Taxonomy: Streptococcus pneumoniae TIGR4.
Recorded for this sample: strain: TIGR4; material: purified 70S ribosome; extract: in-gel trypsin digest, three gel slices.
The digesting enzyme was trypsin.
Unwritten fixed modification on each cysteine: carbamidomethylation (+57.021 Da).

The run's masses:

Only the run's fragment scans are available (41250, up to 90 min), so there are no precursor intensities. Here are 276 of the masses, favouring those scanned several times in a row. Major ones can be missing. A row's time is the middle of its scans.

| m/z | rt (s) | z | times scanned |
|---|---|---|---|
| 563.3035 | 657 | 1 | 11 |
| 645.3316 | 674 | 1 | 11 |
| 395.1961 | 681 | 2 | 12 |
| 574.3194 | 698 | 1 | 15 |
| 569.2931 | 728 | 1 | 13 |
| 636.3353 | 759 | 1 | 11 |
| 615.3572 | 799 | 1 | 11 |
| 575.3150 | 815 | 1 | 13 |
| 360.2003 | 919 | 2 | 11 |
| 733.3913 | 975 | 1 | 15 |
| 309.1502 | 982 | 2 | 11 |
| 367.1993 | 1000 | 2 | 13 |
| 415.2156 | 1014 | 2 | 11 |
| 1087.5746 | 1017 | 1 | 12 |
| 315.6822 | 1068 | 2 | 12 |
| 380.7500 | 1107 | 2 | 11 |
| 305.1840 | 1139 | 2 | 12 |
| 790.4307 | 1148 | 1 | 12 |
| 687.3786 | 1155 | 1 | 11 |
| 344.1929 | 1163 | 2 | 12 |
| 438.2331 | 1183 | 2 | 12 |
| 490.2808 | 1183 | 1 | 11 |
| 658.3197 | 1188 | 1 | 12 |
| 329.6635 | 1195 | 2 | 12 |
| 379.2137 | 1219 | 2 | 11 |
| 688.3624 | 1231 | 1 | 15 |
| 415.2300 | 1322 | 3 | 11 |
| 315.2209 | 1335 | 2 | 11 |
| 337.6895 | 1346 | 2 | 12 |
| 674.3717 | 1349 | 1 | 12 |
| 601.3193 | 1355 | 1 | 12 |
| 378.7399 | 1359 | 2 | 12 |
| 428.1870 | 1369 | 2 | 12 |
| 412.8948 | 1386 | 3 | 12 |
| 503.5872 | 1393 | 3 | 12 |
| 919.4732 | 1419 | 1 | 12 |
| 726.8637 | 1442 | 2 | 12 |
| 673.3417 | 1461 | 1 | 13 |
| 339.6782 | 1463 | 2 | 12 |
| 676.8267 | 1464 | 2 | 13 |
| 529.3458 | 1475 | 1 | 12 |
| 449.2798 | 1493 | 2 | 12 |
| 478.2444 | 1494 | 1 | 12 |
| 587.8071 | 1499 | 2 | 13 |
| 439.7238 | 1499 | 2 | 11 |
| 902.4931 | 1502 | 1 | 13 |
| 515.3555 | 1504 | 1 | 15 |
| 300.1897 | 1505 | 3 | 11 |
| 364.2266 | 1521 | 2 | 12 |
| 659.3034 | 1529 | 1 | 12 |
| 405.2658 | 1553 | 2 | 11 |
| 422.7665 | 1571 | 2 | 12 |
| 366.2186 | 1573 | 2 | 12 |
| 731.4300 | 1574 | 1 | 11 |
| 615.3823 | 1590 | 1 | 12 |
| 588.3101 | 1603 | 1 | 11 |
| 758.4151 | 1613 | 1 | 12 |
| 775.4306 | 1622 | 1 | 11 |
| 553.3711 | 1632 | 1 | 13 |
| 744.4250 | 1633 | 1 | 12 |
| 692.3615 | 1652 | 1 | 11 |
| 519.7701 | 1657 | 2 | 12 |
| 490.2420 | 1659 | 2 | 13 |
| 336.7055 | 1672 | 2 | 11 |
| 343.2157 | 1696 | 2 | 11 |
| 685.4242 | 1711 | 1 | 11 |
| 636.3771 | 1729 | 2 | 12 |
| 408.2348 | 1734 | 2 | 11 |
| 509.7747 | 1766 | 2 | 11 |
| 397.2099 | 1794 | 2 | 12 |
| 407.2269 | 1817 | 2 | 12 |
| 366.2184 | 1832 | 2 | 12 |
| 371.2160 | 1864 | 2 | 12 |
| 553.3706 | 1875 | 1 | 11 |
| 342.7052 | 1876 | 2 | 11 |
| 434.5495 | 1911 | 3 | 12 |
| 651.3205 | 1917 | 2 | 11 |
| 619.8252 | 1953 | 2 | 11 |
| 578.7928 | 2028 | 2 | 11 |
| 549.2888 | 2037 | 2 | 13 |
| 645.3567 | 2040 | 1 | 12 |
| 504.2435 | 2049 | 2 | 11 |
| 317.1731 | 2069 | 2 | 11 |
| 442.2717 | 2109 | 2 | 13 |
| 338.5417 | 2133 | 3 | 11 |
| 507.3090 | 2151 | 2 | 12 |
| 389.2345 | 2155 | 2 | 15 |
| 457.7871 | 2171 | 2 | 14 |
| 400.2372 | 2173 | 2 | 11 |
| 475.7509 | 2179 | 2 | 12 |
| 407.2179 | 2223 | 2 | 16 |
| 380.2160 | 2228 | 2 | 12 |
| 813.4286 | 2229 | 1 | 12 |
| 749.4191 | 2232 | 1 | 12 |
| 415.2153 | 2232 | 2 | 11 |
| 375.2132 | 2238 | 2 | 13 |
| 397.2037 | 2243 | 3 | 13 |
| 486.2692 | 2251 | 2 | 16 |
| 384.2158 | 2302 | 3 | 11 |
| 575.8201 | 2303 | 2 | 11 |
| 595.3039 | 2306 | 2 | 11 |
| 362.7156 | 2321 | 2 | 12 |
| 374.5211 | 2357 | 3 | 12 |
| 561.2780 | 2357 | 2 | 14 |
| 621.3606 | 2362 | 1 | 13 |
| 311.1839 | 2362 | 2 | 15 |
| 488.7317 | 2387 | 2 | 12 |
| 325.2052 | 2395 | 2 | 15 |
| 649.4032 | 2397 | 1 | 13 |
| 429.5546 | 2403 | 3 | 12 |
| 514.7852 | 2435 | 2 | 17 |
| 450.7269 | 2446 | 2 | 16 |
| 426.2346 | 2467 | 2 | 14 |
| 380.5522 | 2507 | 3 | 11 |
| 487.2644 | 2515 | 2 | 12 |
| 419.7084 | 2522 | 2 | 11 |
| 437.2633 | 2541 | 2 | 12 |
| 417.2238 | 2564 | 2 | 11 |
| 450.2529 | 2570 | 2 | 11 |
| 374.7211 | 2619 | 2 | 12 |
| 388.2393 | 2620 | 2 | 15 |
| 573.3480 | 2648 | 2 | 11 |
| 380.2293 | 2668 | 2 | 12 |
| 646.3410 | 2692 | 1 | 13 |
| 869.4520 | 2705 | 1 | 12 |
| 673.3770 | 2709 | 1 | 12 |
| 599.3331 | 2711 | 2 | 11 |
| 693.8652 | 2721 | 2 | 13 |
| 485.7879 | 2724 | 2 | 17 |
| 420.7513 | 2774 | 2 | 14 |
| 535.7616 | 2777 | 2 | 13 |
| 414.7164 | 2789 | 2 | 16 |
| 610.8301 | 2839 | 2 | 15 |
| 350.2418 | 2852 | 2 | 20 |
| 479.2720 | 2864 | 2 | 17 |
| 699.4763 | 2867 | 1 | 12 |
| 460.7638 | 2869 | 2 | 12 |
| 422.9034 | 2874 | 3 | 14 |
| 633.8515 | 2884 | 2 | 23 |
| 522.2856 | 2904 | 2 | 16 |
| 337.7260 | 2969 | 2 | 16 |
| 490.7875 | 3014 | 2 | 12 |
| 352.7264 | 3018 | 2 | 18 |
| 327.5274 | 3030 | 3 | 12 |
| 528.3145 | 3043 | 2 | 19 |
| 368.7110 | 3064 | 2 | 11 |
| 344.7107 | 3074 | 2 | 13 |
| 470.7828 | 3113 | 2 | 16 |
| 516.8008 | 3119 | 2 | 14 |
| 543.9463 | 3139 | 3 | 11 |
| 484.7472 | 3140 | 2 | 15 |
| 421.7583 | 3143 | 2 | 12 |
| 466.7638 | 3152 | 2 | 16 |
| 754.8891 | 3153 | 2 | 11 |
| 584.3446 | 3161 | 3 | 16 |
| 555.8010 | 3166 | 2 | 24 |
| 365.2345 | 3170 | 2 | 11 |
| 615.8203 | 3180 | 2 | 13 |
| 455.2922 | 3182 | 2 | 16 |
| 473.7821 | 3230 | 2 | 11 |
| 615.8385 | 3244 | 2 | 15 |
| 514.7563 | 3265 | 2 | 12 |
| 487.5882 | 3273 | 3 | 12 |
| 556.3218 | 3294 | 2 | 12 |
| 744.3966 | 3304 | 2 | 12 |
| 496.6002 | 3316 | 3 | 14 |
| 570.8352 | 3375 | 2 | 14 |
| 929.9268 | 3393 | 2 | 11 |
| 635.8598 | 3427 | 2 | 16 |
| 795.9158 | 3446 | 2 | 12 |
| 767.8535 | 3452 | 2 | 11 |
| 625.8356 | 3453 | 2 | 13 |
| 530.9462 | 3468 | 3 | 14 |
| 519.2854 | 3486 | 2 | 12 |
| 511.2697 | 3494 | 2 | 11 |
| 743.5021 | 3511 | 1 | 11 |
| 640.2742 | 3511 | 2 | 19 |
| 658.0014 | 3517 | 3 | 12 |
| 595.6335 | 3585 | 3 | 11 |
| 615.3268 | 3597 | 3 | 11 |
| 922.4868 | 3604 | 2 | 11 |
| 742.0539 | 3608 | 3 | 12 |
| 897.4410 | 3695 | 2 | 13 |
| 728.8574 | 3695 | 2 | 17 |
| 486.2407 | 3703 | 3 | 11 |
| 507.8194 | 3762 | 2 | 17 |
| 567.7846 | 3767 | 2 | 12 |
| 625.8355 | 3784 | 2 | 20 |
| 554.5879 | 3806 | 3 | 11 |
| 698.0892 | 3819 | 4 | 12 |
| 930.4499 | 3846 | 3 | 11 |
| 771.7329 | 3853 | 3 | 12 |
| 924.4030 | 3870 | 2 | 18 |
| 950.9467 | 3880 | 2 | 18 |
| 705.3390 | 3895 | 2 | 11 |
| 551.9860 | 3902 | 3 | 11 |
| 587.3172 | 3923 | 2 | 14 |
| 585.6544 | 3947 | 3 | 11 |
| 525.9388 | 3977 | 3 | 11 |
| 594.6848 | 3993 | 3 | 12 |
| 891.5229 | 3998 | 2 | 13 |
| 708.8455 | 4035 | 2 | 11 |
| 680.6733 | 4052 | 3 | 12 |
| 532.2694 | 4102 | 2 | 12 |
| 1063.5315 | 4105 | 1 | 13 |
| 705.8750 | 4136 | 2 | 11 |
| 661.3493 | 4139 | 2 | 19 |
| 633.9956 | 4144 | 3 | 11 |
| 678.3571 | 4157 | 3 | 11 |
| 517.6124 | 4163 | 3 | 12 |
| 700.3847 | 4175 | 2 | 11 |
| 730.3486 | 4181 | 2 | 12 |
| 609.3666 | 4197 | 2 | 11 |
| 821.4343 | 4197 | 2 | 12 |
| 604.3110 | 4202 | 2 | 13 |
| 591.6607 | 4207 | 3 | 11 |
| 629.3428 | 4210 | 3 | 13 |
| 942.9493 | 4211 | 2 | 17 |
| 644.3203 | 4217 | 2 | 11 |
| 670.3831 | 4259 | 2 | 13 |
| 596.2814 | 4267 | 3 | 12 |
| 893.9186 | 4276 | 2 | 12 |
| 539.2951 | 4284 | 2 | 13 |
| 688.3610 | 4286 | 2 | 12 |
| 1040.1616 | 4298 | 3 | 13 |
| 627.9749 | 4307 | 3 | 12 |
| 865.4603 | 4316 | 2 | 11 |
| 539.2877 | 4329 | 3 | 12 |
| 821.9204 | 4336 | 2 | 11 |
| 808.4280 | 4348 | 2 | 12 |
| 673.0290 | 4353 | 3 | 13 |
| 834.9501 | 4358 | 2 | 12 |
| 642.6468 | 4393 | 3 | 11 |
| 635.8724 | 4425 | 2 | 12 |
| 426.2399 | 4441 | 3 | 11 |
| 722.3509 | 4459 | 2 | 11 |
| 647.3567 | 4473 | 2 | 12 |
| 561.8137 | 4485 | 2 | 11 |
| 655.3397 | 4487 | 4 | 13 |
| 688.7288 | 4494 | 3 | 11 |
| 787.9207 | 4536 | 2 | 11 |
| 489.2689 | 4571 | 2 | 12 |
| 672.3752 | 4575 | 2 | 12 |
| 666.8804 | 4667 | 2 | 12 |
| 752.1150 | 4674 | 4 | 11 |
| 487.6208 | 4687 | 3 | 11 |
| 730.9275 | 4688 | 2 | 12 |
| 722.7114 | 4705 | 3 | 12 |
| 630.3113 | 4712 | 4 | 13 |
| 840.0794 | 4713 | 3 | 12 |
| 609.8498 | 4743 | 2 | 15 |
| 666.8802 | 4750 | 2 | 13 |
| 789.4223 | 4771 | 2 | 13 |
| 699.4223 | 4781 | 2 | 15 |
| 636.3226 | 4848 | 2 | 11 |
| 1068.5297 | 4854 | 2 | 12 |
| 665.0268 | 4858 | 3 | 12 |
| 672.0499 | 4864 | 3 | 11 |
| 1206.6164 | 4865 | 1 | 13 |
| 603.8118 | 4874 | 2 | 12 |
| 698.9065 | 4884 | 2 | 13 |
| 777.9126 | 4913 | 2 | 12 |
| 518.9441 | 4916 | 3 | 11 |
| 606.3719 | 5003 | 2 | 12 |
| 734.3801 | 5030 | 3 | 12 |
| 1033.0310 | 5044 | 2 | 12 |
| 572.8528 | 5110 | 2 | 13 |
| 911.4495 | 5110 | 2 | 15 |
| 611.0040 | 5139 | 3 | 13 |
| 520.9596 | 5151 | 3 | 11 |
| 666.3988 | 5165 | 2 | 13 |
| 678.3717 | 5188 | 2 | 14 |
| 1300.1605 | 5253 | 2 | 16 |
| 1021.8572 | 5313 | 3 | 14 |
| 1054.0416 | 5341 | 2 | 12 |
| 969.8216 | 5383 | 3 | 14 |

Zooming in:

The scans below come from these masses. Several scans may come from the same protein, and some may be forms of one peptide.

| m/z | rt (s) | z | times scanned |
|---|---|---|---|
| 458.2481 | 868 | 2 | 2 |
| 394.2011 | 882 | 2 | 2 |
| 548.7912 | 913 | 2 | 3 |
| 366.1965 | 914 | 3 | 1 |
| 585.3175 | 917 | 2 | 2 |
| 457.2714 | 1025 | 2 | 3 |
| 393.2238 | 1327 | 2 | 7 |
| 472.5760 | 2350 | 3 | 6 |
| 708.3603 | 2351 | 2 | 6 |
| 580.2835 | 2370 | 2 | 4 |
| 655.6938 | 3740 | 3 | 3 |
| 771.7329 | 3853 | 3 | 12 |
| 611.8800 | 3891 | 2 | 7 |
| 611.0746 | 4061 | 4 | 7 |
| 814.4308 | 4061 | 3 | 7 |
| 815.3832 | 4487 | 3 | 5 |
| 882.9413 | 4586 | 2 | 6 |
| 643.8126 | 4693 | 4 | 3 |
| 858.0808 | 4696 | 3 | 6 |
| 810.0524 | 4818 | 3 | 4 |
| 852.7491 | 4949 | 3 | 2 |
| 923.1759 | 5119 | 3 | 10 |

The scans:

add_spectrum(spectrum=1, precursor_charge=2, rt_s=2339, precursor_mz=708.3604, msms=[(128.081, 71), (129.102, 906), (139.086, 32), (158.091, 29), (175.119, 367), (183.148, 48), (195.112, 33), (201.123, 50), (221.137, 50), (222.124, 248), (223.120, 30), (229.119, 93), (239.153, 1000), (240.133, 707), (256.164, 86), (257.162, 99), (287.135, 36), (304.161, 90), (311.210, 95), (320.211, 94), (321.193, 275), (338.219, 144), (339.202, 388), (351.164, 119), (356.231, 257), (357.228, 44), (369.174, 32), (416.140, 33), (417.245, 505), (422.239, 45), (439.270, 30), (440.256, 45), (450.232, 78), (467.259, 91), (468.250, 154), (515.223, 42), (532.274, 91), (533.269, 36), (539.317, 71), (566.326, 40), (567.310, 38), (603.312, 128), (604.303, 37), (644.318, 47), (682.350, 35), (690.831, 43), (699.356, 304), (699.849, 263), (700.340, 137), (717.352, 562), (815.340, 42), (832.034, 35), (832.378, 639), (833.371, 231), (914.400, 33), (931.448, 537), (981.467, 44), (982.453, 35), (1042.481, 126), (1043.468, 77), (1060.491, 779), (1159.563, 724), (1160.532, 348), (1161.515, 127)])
Likeliest peptide: QKVEVDNADIER (high)
From: Translation initiation factor IF-2 (infB, Q97S57)
Interpreted peaks:
  175.119 y1
  304.161 y2
  417.245 y3
  532.274 y4
  603.312 y5
  717.352 y6
  832.378 y7
  931.448 y8
  1060.491 y9
  1159.563 y10
  257.162 b2
  356.231 b3
  699.356 b6
  158.091 y1-NH3
  287.135 y2-NH3
  815.340 y7-NH3
  1042.481 y9-H2O
  1043.468 y9-NH3
  239.153 b2-H2O
  240.133 b2-NH3
  338.219 b3-H2O
  339.202 b3-NH3
  467.259 b4-H2O
  468.250 b4-NH3
  566.326 b5-H2O
  567.310 b5-NH3
  682.350 b6-NH3
  981.467 b9-H2O
  982.453 b9-NH3
  699.849 precursor-NH3^2
  201.123 internal VE-CO
  229.119 internal VE
  416.140 internal DNAD

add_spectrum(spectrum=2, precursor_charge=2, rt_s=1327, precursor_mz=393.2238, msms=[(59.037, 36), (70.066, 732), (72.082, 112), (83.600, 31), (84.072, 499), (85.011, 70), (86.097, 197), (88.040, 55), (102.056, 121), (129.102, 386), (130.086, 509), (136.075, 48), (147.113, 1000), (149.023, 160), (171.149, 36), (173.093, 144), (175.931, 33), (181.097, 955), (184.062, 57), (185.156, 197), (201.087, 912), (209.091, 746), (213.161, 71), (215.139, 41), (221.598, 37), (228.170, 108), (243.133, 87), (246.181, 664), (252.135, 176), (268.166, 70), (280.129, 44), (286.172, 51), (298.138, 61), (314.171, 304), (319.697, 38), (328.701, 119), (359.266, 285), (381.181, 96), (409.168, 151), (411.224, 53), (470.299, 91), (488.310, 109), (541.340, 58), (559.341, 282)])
Likeliest peptide: EPAEIVK (high)
From: Translation initiation factor IF-2 (infB, Q97S57)
Interpreted peaks:
  147.113 y1
  246.181 y2
  359.266 y3
  488.310 y4
  559.341 y5
  328.701 y6^2
  298.138 b3
  129.102 y1-H2O
  130.086 y1-NH3
  228.170 y2-H2O
  470.299 y4-H2O
  541.340 y5-H2O
  319.697 y6-H2O^2
  209.091 b2-H2O
  280.129 b3-H2O
  409.168 b4-H2O
  102.056 a1
  173.093 internal AE-CO
  201.087 internal AE
  213.161 internal IV
  215.139 internal EI-CO
  243.133 internal EI
  314.171 internal AEI
  411.224 internal PAEI
  70.066 imm P
  72.082 imm V
  86.097 imm L/I

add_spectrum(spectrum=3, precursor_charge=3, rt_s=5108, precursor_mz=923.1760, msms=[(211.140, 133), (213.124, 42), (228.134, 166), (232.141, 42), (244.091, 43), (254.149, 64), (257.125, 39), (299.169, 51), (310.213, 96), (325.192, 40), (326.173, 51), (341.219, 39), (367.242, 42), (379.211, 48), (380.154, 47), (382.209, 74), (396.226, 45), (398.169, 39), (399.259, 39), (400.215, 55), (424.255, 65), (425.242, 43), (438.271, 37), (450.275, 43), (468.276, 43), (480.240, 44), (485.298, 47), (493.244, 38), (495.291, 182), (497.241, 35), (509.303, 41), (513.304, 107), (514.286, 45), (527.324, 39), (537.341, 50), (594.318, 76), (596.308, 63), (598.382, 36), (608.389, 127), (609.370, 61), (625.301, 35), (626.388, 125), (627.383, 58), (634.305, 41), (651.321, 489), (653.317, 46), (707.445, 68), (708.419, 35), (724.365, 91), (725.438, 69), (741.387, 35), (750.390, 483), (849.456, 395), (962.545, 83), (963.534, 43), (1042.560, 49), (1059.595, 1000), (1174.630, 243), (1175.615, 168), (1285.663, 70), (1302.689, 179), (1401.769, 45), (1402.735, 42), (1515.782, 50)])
Likeliest peptide: GAVATLLVQQGTLNVQDPIVVGNTFGR (high)
From: Translation initiation factor IF-2 (infB, Q97S57)
Interpreted peaks:
  232.141 y2
  379.211 y3
  651.321 y6
  750.390 y7
  849.456 y8
  962.545 y9
  1059.595 y10
  1174.630 y11
  1302.689 y12
  1401.769 y13
  1515.782 y14
  228.134 b3
  299.169 b4
  400.215 b5
  513.304 b6
  626.388 b7
  634.305 y6-NH3
  1042.560 y10-NH3
  1285.663 y12-NH3
  382.209 b5-H2O
  495.291 b6-H2O
  707.445 b8-H2O
  244.091 internal QD
  257.125 internal QQ
  310.213 internal PIV
  326.173 internal DPI
  341.219 internal LVQ
  399.259 internal ATLL
  425.242 internal DPIV

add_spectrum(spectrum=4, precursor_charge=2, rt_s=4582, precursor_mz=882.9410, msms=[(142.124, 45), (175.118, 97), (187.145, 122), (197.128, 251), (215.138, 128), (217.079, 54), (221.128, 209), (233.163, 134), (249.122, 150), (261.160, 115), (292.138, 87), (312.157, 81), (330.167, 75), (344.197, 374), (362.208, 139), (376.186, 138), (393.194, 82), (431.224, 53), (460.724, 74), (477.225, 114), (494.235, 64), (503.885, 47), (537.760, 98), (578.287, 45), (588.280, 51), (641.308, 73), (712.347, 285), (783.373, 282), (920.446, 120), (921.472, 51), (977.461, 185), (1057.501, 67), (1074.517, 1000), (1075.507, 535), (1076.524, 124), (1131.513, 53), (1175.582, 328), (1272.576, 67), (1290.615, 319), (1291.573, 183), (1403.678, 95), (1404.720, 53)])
Likeliest peptide: ITFLDTPGHAAFTSMR (high)
From: Translation initiation factor IF-2 (infB, Q97S57)
Interpreted peaks:
  175.118 y1
  393.194 y3
  494.235 y4
  641.308 y5
  712.347 y6
  783.373 y7
  920.446 y8
  460.724 y8^2
  977.461 y9
  1074.517 y10
  537.760 y10^2
  1175.582 y11
  588.280 y11^2
  1290.615 y12
  1403.678 y13
  215.138 b2
  362.208 b3
  1057.501 y10-NH3
  1272.576 y12-H2O
  197.128 b2-H2O
  344.197 b3-H2O
  187.145 a2
  221.128 internal TF-CO
  233.163 internal FL-CO
  249.122 internal TF
  261.160 internal FL
  312.157 internal LDT-H2O
  330.167 internal LDT
  376.186 internal FLD

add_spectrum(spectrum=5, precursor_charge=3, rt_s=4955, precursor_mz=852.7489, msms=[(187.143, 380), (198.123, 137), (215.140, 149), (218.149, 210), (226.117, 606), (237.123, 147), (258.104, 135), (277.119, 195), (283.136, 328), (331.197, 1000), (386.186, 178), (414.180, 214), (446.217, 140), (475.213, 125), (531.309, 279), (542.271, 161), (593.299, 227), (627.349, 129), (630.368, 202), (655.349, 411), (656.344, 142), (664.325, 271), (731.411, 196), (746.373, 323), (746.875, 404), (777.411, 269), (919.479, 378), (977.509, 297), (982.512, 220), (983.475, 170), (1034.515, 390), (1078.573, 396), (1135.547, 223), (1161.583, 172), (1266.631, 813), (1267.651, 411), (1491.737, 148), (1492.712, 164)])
Likeliest peptide: KFHELPTEFEYTDGMTVAEIAK (fairly high)
From: Translation initiation factor IF-2 (infB, Q97S57)
Interpreted peaks:
  218.149 y2
  531.309 y5
  630.368 y6
  731.411 y7
  919.479 y9
  1034.515 y10
  1135.547 y11
  542.271 b4
  655.349 b5
  982.512 b8
  475.213 internal PTEF
Likely interfering peptide: TLPQGMTSLLAFDPSK [z=2] - y3 331.197, y6 664.325, y7 777.411, y10 1078.573, y12 1266.631, y14 1491.737

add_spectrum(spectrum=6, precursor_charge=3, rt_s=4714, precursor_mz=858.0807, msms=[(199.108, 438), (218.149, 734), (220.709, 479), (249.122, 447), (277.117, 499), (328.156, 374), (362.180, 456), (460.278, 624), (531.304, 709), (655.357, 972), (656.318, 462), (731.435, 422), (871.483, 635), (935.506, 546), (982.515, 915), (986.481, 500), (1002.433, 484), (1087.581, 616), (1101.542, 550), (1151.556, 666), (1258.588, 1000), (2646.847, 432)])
Compared with scan 5, this peptide measures about 16.00 Da heavier. Recurring here: scan 5's b5, b8, y2 and y5. Shifted by that mass: scan 5's y11 to 1151.556.
Likeliest peptide: KFHELPTEFEYTDGM(+15.99)TVAEIAK (fairly high)
From: Translation initiation factor IF-2 (infB, Q97S57)
Interpreted peaks:
  218.149 y2
  460.278 y4
  531.304 y5
  731.435 y7
  1151.556 y11
  655.357 b5
  982.515 b8
  1258.588 b10
  871.483 y9-CH4SO
  199.108 internal PT
  249.122 internal EF-CO
  277.117 internal EF

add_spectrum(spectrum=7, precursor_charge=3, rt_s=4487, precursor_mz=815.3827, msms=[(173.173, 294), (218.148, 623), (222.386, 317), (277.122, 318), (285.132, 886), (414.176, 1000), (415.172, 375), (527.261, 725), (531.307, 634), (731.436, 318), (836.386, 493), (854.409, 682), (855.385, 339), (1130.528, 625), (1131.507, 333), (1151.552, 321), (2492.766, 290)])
Relative to scan 6, this peptide measures about 128.09 Da lighter. Recurring here: that scan's y2, y5, y7 and y11. Moved by the same mass: that scan's b5 to 527.261 (b4 here), b8 to 854.409 (b7 here).
Likeliest peptide: FHELPTEFEYTDGM(+15.99)TVAEIAK (fairly high)
From: Translation initiation factor IF-2 (infB, Q97S57)
Interpreted peaks:
  218.148 y2
  531.307 y5
  731.436 y7
  1151.552 y11
  285.132 b2
  414.176 b3
  527.261 b4
  854.409 b7
  1130.528 b9
  836.386 b7-H2O

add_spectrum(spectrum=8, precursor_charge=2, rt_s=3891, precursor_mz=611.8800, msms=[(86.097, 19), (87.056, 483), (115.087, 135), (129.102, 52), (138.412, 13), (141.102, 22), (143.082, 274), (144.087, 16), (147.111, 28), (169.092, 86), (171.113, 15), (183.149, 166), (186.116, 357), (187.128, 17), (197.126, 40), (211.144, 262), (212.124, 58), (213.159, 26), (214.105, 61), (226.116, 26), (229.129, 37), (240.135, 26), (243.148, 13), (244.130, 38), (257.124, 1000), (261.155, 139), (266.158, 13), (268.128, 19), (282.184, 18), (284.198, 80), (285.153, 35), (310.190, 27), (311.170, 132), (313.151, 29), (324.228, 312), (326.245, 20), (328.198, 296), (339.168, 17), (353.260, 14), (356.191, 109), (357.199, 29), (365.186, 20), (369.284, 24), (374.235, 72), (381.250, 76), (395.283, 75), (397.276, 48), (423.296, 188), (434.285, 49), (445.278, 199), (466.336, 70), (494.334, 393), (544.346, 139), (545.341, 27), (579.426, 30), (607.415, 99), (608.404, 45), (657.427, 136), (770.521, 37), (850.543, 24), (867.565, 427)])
Likeliest peptide: AANVPIIVAINK (high)
From: Translation initiation factor IF-2 (infB, Q97S57)
Interpreted peaks:
  147.111 y1
  261.155 y2
  374.235 y3
  445.278 y4
  544.346 y5
  657.427 y6
  770.521 y7
  867.565 y8
  434.285 y8^2
  143.082 b2
  257.124 b3
  356.191 b4
  129.102 y1-H2O
  244.130 y2-NH3
  850.543 y8-NH3
  339.168 b4-NH3
  115.087 a2
  229.129 a3
  328.198 a4
  171.113 internal VA
  183.149 internal PI-CO
  197.126 internal VP
  211.144 internal PI
  213.159 internal IV
  284.198 internal IVA
  285.153 internal ANV
  311.170 internal NVP
  324.228 internal PII
  326.245 internal IIV
  423.296 internal VPII
  494.334 internal PIIVA
  607.415 internal PIIVAI
  86.097 imm L/I
  87.056 imm N
  144.087 b2 isotope

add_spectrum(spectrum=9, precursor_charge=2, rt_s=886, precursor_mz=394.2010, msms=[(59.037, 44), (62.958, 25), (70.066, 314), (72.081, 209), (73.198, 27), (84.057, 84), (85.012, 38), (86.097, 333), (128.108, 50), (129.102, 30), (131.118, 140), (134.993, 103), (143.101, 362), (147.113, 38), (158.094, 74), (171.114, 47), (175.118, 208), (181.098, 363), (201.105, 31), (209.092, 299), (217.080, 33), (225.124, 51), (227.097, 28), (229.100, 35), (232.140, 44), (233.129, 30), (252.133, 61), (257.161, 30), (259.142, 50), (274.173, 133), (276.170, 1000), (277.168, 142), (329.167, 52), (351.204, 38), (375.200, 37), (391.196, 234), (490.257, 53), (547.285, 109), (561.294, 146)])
Likeliest peptide: EPAVDTR (high)
From: Translation initiation factor IF-2 (infB, Q97S57)
Interpreted peaks:
  175.118 y1
  276.170 y2
  391.196 y3
  490.257 y4
  561.294 y5
  158.094 y1-NH3
  259.142 y2-NH3
  209.092 b2-H2O
  171.114 internal AV
  217.080 internal DT
  70.066 imm P
  72.081 imm V

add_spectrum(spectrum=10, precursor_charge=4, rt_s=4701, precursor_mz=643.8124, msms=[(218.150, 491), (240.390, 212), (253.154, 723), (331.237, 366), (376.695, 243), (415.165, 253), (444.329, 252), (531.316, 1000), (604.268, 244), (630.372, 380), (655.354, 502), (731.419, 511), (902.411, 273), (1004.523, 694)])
The same neutral mass as scan 6, at another charge and at about the same time. Shared peaks include that scan's b5, y2, y5 and y7.
Likeliest peptide: KFHELPTEFEYTDGM(+15.99)TVAEIAK (fairly high)
From: Translation initiation factor IF-2 (infB, Q97S57)
Interpreted peaks:
  218.150 y2
  331.237 y3
  531.316 y5
  630.372 y6
  731.419 y7
  655.354 b5
  902.411 y16-NH3^2

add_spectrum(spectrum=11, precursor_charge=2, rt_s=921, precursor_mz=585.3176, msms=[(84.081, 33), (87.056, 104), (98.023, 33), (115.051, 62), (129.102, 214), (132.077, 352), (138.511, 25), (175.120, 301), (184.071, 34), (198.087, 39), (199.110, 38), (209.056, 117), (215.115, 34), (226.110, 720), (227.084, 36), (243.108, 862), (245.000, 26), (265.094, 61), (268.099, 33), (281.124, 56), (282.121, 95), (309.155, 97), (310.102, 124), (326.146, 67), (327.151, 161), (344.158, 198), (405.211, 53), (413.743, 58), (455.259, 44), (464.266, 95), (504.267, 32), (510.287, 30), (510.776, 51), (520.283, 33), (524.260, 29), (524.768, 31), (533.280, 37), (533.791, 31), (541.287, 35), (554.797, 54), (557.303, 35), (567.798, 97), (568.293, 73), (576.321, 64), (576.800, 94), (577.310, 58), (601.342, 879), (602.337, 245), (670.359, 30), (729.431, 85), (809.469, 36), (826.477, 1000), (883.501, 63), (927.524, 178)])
Likeliest peptide: NQTPKPVTER (high)
From: Translation initiation factor IF-2 (infB, Q97S57)
Interpreted peaks:
  175.120 y1
  405.211 y3
  601.342 y5
  729.431 y6
  826.477 y7
  413.743 y7^2
  927.524 y8
  464.266 y8^2
  243.108 b2
  344.158 b3
  455.259 y8-H2O^2
  326.146 b3-H2O
  87.056 a1
  215.115 a2
  576.321 precursor-H2O^2
  576.800 precursor-NH3^2
  199.110 internal TP
  84.081 imm K-NH3

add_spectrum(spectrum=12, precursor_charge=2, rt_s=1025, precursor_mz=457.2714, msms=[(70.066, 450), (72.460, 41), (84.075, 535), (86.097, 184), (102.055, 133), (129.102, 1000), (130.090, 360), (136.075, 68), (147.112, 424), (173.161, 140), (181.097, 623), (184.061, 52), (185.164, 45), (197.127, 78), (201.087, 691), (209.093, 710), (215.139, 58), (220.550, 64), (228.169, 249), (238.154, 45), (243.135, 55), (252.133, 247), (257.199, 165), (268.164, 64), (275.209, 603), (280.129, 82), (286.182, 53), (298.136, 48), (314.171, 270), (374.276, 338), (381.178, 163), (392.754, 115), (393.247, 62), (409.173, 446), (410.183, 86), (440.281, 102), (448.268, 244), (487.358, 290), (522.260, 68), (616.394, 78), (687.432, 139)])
Compared with scan 2, this peptide measures about 128.10 Da heavier. The peaks in common include that scan's b3 and y1. Moved by the same mass, divided by the ion's charge: that scan's y2 to 374.276 (y3 here), y3 to 487.358 (y4 here), y4 to 616.394 (y5 here), y5 to 687.432 (y6 here), y6^2 to 392.754 (y7^2 here).
Likeliest peptide: EPAEIVKK (high)
From: Translation initiation factor IF-2 (infB, Q97S57)
Interpreted peaks:
  147.112 y1
  275.209 y2
  374.276 y3
  487.358 y4
  616.394 y5
  687.432 y6
  392.754 y7^2
  298.136 b3
  129.102 y1-H2O
  209.093 b2-H2O
  280.129 b3-H2O
  409.173 b4-H2O
  522.260 b5-H2O
  102.055 a1
  448.268 precursor-H2O^2
  201.087 internal AE
  215.139 internal EI-CO
  228.169 internal VK
  243.135 internal EI
  314.171 internal AEI
  70.066 imm P
  86.097 imm L/I

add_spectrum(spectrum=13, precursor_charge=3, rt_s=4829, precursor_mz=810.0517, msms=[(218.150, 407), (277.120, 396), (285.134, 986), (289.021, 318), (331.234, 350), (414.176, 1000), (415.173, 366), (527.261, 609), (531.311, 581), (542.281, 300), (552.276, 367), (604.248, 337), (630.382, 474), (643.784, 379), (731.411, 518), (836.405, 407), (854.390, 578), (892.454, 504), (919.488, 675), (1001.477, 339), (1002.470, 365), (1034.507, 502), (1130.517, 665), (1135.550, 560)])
Relative to scan 7, this peptide measures about 15.99 Da lighter. The peaks in common include that scan's b2, b3, b4, b9, y2 and y5. Shifted by that mass: that scan's y11 to 1135.550.
Likeliest peptide: FHELPTEFEYTDGMTVAEIAK (high)
From: Translation initiation factor IF-2 (infB, Q97S57)
Interpreted peaks:
  218.150 y2
  331.234 y3
  531.311 y5
  630.382 y6
  919.488 y9
  1034.507 y10
  1135.550 y11
  285.134 b2
  414.176 b3
  527.261 b4
  1001.477 b8
  1130.517 b9
  277.120 internal EF

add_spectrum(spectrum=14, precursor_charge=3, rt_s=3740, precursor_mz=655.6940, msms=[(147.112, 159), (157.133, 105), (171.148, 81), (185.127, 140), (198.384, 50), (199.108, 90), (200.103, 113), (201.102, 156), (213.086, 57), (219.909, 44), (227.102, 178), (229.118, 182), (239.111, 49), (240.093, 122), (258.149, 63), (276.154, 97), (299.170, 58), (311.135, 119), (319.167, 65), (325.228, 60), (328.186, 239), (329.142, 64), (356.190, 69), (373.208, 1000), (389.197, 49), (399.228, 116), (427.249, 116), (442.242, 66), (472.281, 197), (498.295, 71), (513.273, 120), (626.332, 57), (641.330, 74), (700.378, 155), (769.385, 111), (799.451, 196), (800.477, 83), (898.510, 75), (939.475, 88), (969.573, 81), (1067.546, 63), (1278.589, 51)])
Likeliest peptide: LAEQAQQVQAVVEVVPEK (high)
From: Translation initiation factor IF-2 (infB, Q97S57)
Interpreted peaks:
  147.112 y1
  276.154 y2
  373.208 y3
  472.281 y4
  700.378 y6
  799.451 y7
  898.510 y8
  969.573 y9
  185.127 b2
  513.273 b5
  641.330 b6
  769.385 b7
  1067.546 b10
  258.149 y2-H2O
  157.133 a2
  199.108 internal PE-CO
  200.103 internal QA
  227.102 internal PE
  229.118 internal VE
  299.170 internal VQA
  311.135 internal AEQ-H2O
  328.186 internal VVE
  329.142 internal AEQ
  356.190 internal QQV

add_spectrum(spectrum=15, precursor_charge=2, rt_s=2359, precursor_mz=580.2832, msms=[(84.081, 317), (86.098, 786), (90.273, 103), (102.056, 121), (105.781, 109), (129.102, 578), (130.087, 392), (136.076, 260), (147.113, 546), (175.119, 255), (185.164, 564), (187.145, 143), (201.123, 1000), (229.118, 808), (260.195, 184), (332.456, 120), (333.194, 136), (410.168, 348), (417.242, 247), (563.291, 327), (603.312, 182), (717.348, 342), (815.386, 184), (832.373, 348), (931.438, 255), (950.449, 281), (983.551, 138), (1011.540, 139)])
Relative to scan 1, this peptide measures about 256.15 Da lighter. The peaks in common include scan 1's y1, y3, y5, y6, y7 and y8.
Likeliest peptide: VEVDNADIER (high)
From: Translation initiation factor IF-2 (infB, Q97S57)
Interpreted peaks:
  175.119 y1
  417.242 y3
  603.312 y5
  717.348 y6
  832.373 y7
  931.438 y8
  229.118 b2
  201.123 a2
  86.098 imm L/I
  102.056 imm E

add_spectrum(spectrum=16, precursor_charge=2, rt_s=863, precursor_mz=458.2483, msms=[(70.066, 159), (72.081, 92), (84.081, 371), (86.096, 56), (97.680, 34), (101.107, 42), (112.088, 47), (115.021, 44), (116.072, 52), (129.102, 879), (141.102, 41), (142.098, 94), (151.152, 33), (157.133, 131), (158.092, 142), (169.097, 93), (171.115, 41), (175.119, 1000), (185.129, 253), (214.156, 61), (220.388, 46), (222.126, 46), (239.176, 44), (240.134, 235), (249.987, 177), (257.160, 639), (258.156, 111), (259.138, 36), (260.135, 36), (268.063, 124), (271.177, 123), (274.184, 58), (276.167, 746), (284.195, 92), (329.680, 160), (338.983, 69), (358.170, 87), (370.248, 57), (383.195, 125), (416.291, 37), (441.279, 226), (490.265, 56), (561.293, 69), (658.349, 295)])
Relative to scan 9, this peptide measures about 128.09 Da heavier. The peaks in common include scan 9's y1, y2, y4 and y5.
Likeliest peptide: KEPAVDTR (high)
From: Translation initiation factor IF-2 (infB, Q97S57)
Interpreted peaks:
  175.119 y1
  276.167 y2
  490.265 y4
  561.293 y5
  658.349 y6
  329.680 y6^2
  158.092 y1-NH3
  258.156 y2-H2O
  259.138 y2-NH3
  240.134 b2-H2O
  101.107 a1
  141.102 internal PA-CO
  169.097 internal PA
  171.115 internal AV
  383.195 internal PAVD
  70.066 imm P
  72.081 imm V
  84.081 imm K-NH3
  112.088 imm R-NH3

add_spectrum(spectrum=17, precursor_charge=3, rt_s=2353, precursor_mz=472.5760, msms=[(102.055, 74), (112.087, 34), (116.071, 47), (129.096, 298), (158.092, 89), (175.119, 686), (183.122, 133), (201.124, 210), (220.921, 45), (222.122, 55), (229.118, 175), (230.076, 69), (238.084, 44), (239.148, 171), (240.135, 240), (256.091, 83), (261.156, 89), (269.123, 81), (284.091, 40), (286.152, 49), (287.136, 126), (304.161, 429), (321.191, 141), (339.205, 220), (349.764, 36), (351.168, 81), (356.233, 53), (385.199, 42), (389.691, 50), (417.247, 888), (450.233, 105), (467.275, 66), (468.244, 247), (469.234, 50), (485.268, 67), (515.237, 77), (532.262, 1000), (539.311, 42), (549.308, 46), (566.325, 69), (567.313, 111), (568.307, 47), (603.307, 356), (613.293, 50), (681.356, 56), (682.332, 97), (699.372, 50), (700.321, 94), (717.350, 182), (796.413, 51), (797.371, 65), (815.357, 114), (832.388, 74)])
The same neutral mass as scan 1, at another charge and at about the same time. Shared peaks include that scan's b3, b6, y1, y2, y3, y5, y6 and y7.
Likeliest peptide: QKVEVDNADIER (high)
From: Translation initiation factor IF-2 (infB, Q97S57)
Interpreted peaks:
  175.119 y1
  304.161 y2
  417.247 y3
  603.307 y5
  717.350 y6
  832.388 y7
  356.233 b3
  485.268 b4
  699.372 b6
  158.092 y1-NH3
  286.152 y2-H2O
  287.136 y2-NH3
  515.237 y4-NH3
  700.321 y6-NH3
  815.357 y7-NH3
  239.148 b2-H2O
  240.135 b2-NH3
  339.205 b3-NH3
  468.244 b4-NH3
  566.325 b5-H2O
  567.313 b5-NH3
  681.356 b6-H2O
  682.332 b6-NH3
  201.124 internal VE-CO
  229.118 internal VE
  230.076 internal DN
  102.055 imm E
  112.087 imm R-NH3

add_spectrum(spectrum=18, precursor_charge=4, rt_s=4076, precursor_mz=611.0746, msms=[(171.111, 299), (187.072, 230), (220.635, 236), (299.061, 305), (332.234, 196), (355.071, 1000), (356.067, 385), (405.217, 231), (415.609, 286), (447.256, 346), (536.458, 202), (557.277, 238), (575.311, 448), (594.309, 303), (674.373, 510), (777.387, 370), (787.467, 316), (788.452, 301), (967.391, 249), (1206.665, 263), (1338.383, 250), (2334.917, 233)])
Likeliest peptide: VATGEAGGITQHIGAYQIVENGKK (fairly high)
From: Translation initiation factor IF-2 (infB, Q97S57)
Interpreted peaks:
  332.234 y3
  575.311 y5
  674.373 y6
  787.467 y7
  1206.665 y11
  171.111 b2

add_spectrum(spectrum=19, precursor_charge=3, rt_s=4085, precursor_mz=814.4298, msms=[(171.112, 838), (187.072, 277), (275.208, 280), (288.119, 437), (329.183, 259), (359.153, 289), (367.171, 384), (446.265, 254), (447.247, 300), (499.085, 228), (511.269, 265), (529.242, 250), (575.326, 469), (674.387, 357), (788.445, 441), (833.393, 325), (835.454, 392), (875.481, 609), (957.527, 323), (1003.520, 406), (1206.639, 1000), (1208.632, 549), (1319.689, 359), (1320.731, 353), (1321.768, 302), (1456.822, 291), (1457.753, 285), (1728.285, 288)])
Same neutral mass as scan 18, in a different charge state and at about the same time. The peaks in common include that scan's b2, y6 and y11.
Likeliest peptide: VATGEAGGITQHIGAYQIVENGKK (fairly high)
From: Translation initiation factor IF-2 (infB, Q97S57)
Interpreted peaks:
  275.208 y2
  446.265 y4
  575.326 y5
  674.387 y6
  1206.639 y11
  171.112 b2
  329.183 b4
  288.119 internal TGE
  367.171 internal TQH

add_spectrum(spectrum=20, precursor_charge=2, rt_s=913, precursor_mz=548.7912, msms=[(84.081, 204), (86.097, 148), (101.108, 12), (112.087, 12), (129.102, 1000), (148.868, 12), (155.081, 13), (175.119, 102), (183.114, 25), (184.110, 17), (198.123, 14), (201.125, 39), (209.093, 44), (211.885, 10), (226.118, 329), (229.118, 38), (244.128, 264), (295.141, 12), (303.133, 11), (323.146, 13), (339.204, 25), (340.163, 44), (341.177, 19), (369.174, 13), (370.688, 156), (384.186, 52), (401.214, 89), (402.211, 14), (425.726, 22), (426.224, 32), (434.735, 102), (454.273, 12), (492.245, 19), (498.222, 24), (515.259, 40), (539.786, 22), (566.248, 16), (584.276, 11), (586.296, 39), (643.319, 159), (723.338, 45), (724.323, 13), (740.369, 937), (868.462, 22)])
Likeliest peptide: IDKPGANPER (high)
From: Translation initiation factor IF-2 (infB, Q97S57)
Interpreted peaks:
  175.119 y1
  401.214 y3
  515.259 y4
  586.296 y5
  643.319 y6
  740.369 y7
  370.688 y7^2
  868.462 y8
  434.735 y8^2
  492.245 y9^2
  229.118 b2
  384.186 y3-NH3
  723.338 y7-NH3
  425.726 y8-H2O^2
  426.224 y8-NH3^2
  339.204 b3-H2O
  201.125 a2
  539.786 precursor-H2O^2
  155.081 internal PG
  226.118 internal PGA
  244.128 internal DK
  340.163 internal PGAN
  84.081 imm K-NH3
  86.097 imm L/I
  101.108 imm K
  112.087 imm R-NH3

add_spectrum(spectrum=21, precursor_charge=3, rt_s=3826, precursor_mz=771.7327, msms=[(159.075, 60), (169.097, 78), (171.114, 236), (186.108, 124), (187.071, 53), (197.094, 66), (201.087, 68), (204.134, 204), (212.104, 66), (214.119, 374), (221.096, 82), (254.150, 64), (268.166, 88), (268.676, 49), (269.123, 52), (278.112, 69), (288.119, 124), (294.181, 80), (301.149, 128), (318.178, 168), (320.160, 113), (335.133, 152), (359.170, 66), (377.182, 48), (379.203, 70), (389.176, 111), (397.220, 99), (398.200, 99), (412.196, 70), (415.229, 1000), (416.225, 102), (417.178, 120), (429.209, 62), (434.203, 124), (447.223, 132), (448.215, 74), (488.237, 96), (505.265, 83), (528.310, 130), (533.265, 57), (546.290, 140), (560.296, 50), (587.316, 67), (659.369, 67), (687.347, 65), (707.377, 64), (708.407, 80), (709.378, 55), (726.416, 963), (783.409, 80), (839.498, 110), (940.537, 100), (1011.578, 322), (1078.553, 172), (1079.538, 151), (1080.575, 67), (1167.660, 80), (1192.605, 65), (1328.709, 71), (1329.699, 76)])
Against scan 19, this peptide measures about 128.09 Da lighter. Shared peaks include that scan's b2. Moved by the same mass: scan 19's y4 to 318.178 (y3 here), y5 to 447.223 (y4 here), y6 to 546.290 (y5 here), y11 to 1078.553 (y10 here).
Likeliest peptide: VATGEAGGITQHIGAYQIVENGK (fairly high)
From: Translation initiation factor IF-2 (infB, Q97S57)
Interpreted peaks:
  204.134 y2
  318.178 y3
  447.223 y4
  546.290 y5
  659.369 y6
  1078.553 y10
  1328.709 y12
  171.114 b2
  301.149 y3-NH3
  429.209 y4-H2O
  587.316 y11-H2O^2
  254.150 b3-H2O
Likely interfering peptide: VNYGVATIPTLPNGK [z=2] - b2 214.119, b3 377.182, y4 415.229, b4 434.203, y7 726.416, y8 839.498

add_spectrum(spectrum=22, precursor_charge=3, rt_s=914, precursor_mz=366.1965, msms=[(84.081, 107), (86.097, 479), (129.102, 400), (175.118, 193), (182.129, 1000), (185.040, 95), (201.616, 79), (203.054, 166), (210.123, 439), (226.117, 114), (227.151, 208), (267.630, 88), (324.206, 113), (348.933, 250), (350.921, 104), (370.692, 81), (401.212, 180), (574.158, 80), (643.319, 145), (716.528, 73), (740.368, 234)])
The same neutral mass as scan 20, in a different charge state and at about the same time. Recurring here: that scan's y1, y3, y6, y7 and y7^2.
Likeliest peptide: IDKPGANPER (fairly high)
From: Translation initiation factor IF-2 (infB, Q97S57)
Interpreted peaks:
  175.118 y1
  401.212 y3
  643.319 y6
  740.368 y7
  370.692 y7^2
  226.117 internal PGA
  84.081 imm K-NH3
  86.097 imm L/I

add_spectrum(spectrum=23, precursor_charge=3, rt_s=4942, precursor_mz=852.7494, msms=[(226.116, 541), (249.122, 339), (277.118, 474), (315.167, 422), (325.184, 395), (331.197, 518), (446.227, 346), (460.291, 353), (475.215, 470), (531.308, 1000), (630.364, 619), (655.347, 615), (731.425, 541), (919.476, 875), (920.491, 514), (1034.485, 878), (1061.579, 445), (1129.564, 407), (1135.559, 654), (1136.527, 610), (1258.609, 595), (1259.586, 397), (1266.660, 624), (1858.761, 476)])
Same precursor as scan 5 and at about the same time. The peaks in common include that scan's b5, y5, y7, y9 and y11.
Likeliest peptide: KFHELPTEFEYTDGMTVAEIAK (fairly high)
From: Translation initiation factor IF-2 (infB, Q97S57)
Interpreted peaks:
  531.308 y5
  731.425 y7
  919.476 y9
  1135.559 y11
  655.347 b5
  1129.564 b9
  1258.609 b10
  475.215 internal PTEF

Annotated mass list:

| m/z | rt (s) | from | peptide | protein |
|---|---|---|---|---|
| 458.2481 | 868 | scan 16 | KEPAVDTR | infB |
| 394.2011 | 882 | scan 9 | EPAVDTR | infB |
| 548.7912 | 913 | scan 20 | IDKPGANPER | infB |
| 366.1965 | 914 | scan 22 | IDKPGANPER | infB |
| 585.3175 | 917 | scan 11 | NQTPKPVTER | infB |
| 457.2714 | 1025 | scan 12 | EPAEIVKK | infB |
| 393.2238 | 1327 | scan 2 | EPAEIVK | infB |
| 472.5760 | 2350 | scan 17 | QKVEVDNADIER | infB |
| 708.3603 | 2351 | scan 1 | QKVEVDNADIER | infB |
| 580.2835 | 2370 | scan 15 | VEVDNADIER | infB |
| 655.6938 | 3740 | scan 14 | LAEQAQQVQAVVEVVPEK | infB |
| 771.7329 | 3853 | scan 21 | VATGEAGGITQHIGAYQIVENGK | infB |
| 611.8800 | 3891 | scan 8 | AANVPIIVAINK | infB |
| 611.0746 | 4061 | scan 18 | VATGEAGGITQHIGAYQIVENGKK | infB |
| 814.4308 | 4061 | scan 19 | VATGEAGGITQHIGAYQIVENGKK | infB |
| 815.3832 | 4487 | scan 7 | FHELPTEFEYTDGM(+15.99)TVAEIAK | infB |
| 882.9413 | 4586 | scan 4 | ITFLDTPGHAAFTSMR | infB |
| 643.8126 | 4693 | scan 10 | KFHELPTEFEYTDGM(+15.99)TVAEIAK | infB |
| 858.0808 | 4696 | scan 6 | KFHELPTEFEYTDGM(+15.99)TVAEIAK | infB |
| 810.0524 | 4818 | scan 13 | FHELPTEFEYTDGMTVAEIAK | infB |
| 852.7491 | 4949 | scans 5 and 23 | KFHELPTEFEYTDGMTVAEIAK | infB |
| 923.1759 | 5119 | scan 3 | GAVATLLVQQGTLNVQDPIVVGNTFGR | infB |

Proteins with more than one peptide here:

- Scans 1, 2, 3, 4, 5, 6, 7, 8, 9, 10, 11, 12, 13, 14, 15, 16, 17, 18, 19, 20, 21, 22 and 23: 16 peptides of Translation initiation factor IF-2 (infB, Q97S57). These scans cover residues 276-301, 359-390, 395-402, 434-445, 487-526, 559-580 and 650-676 of its 958 residues.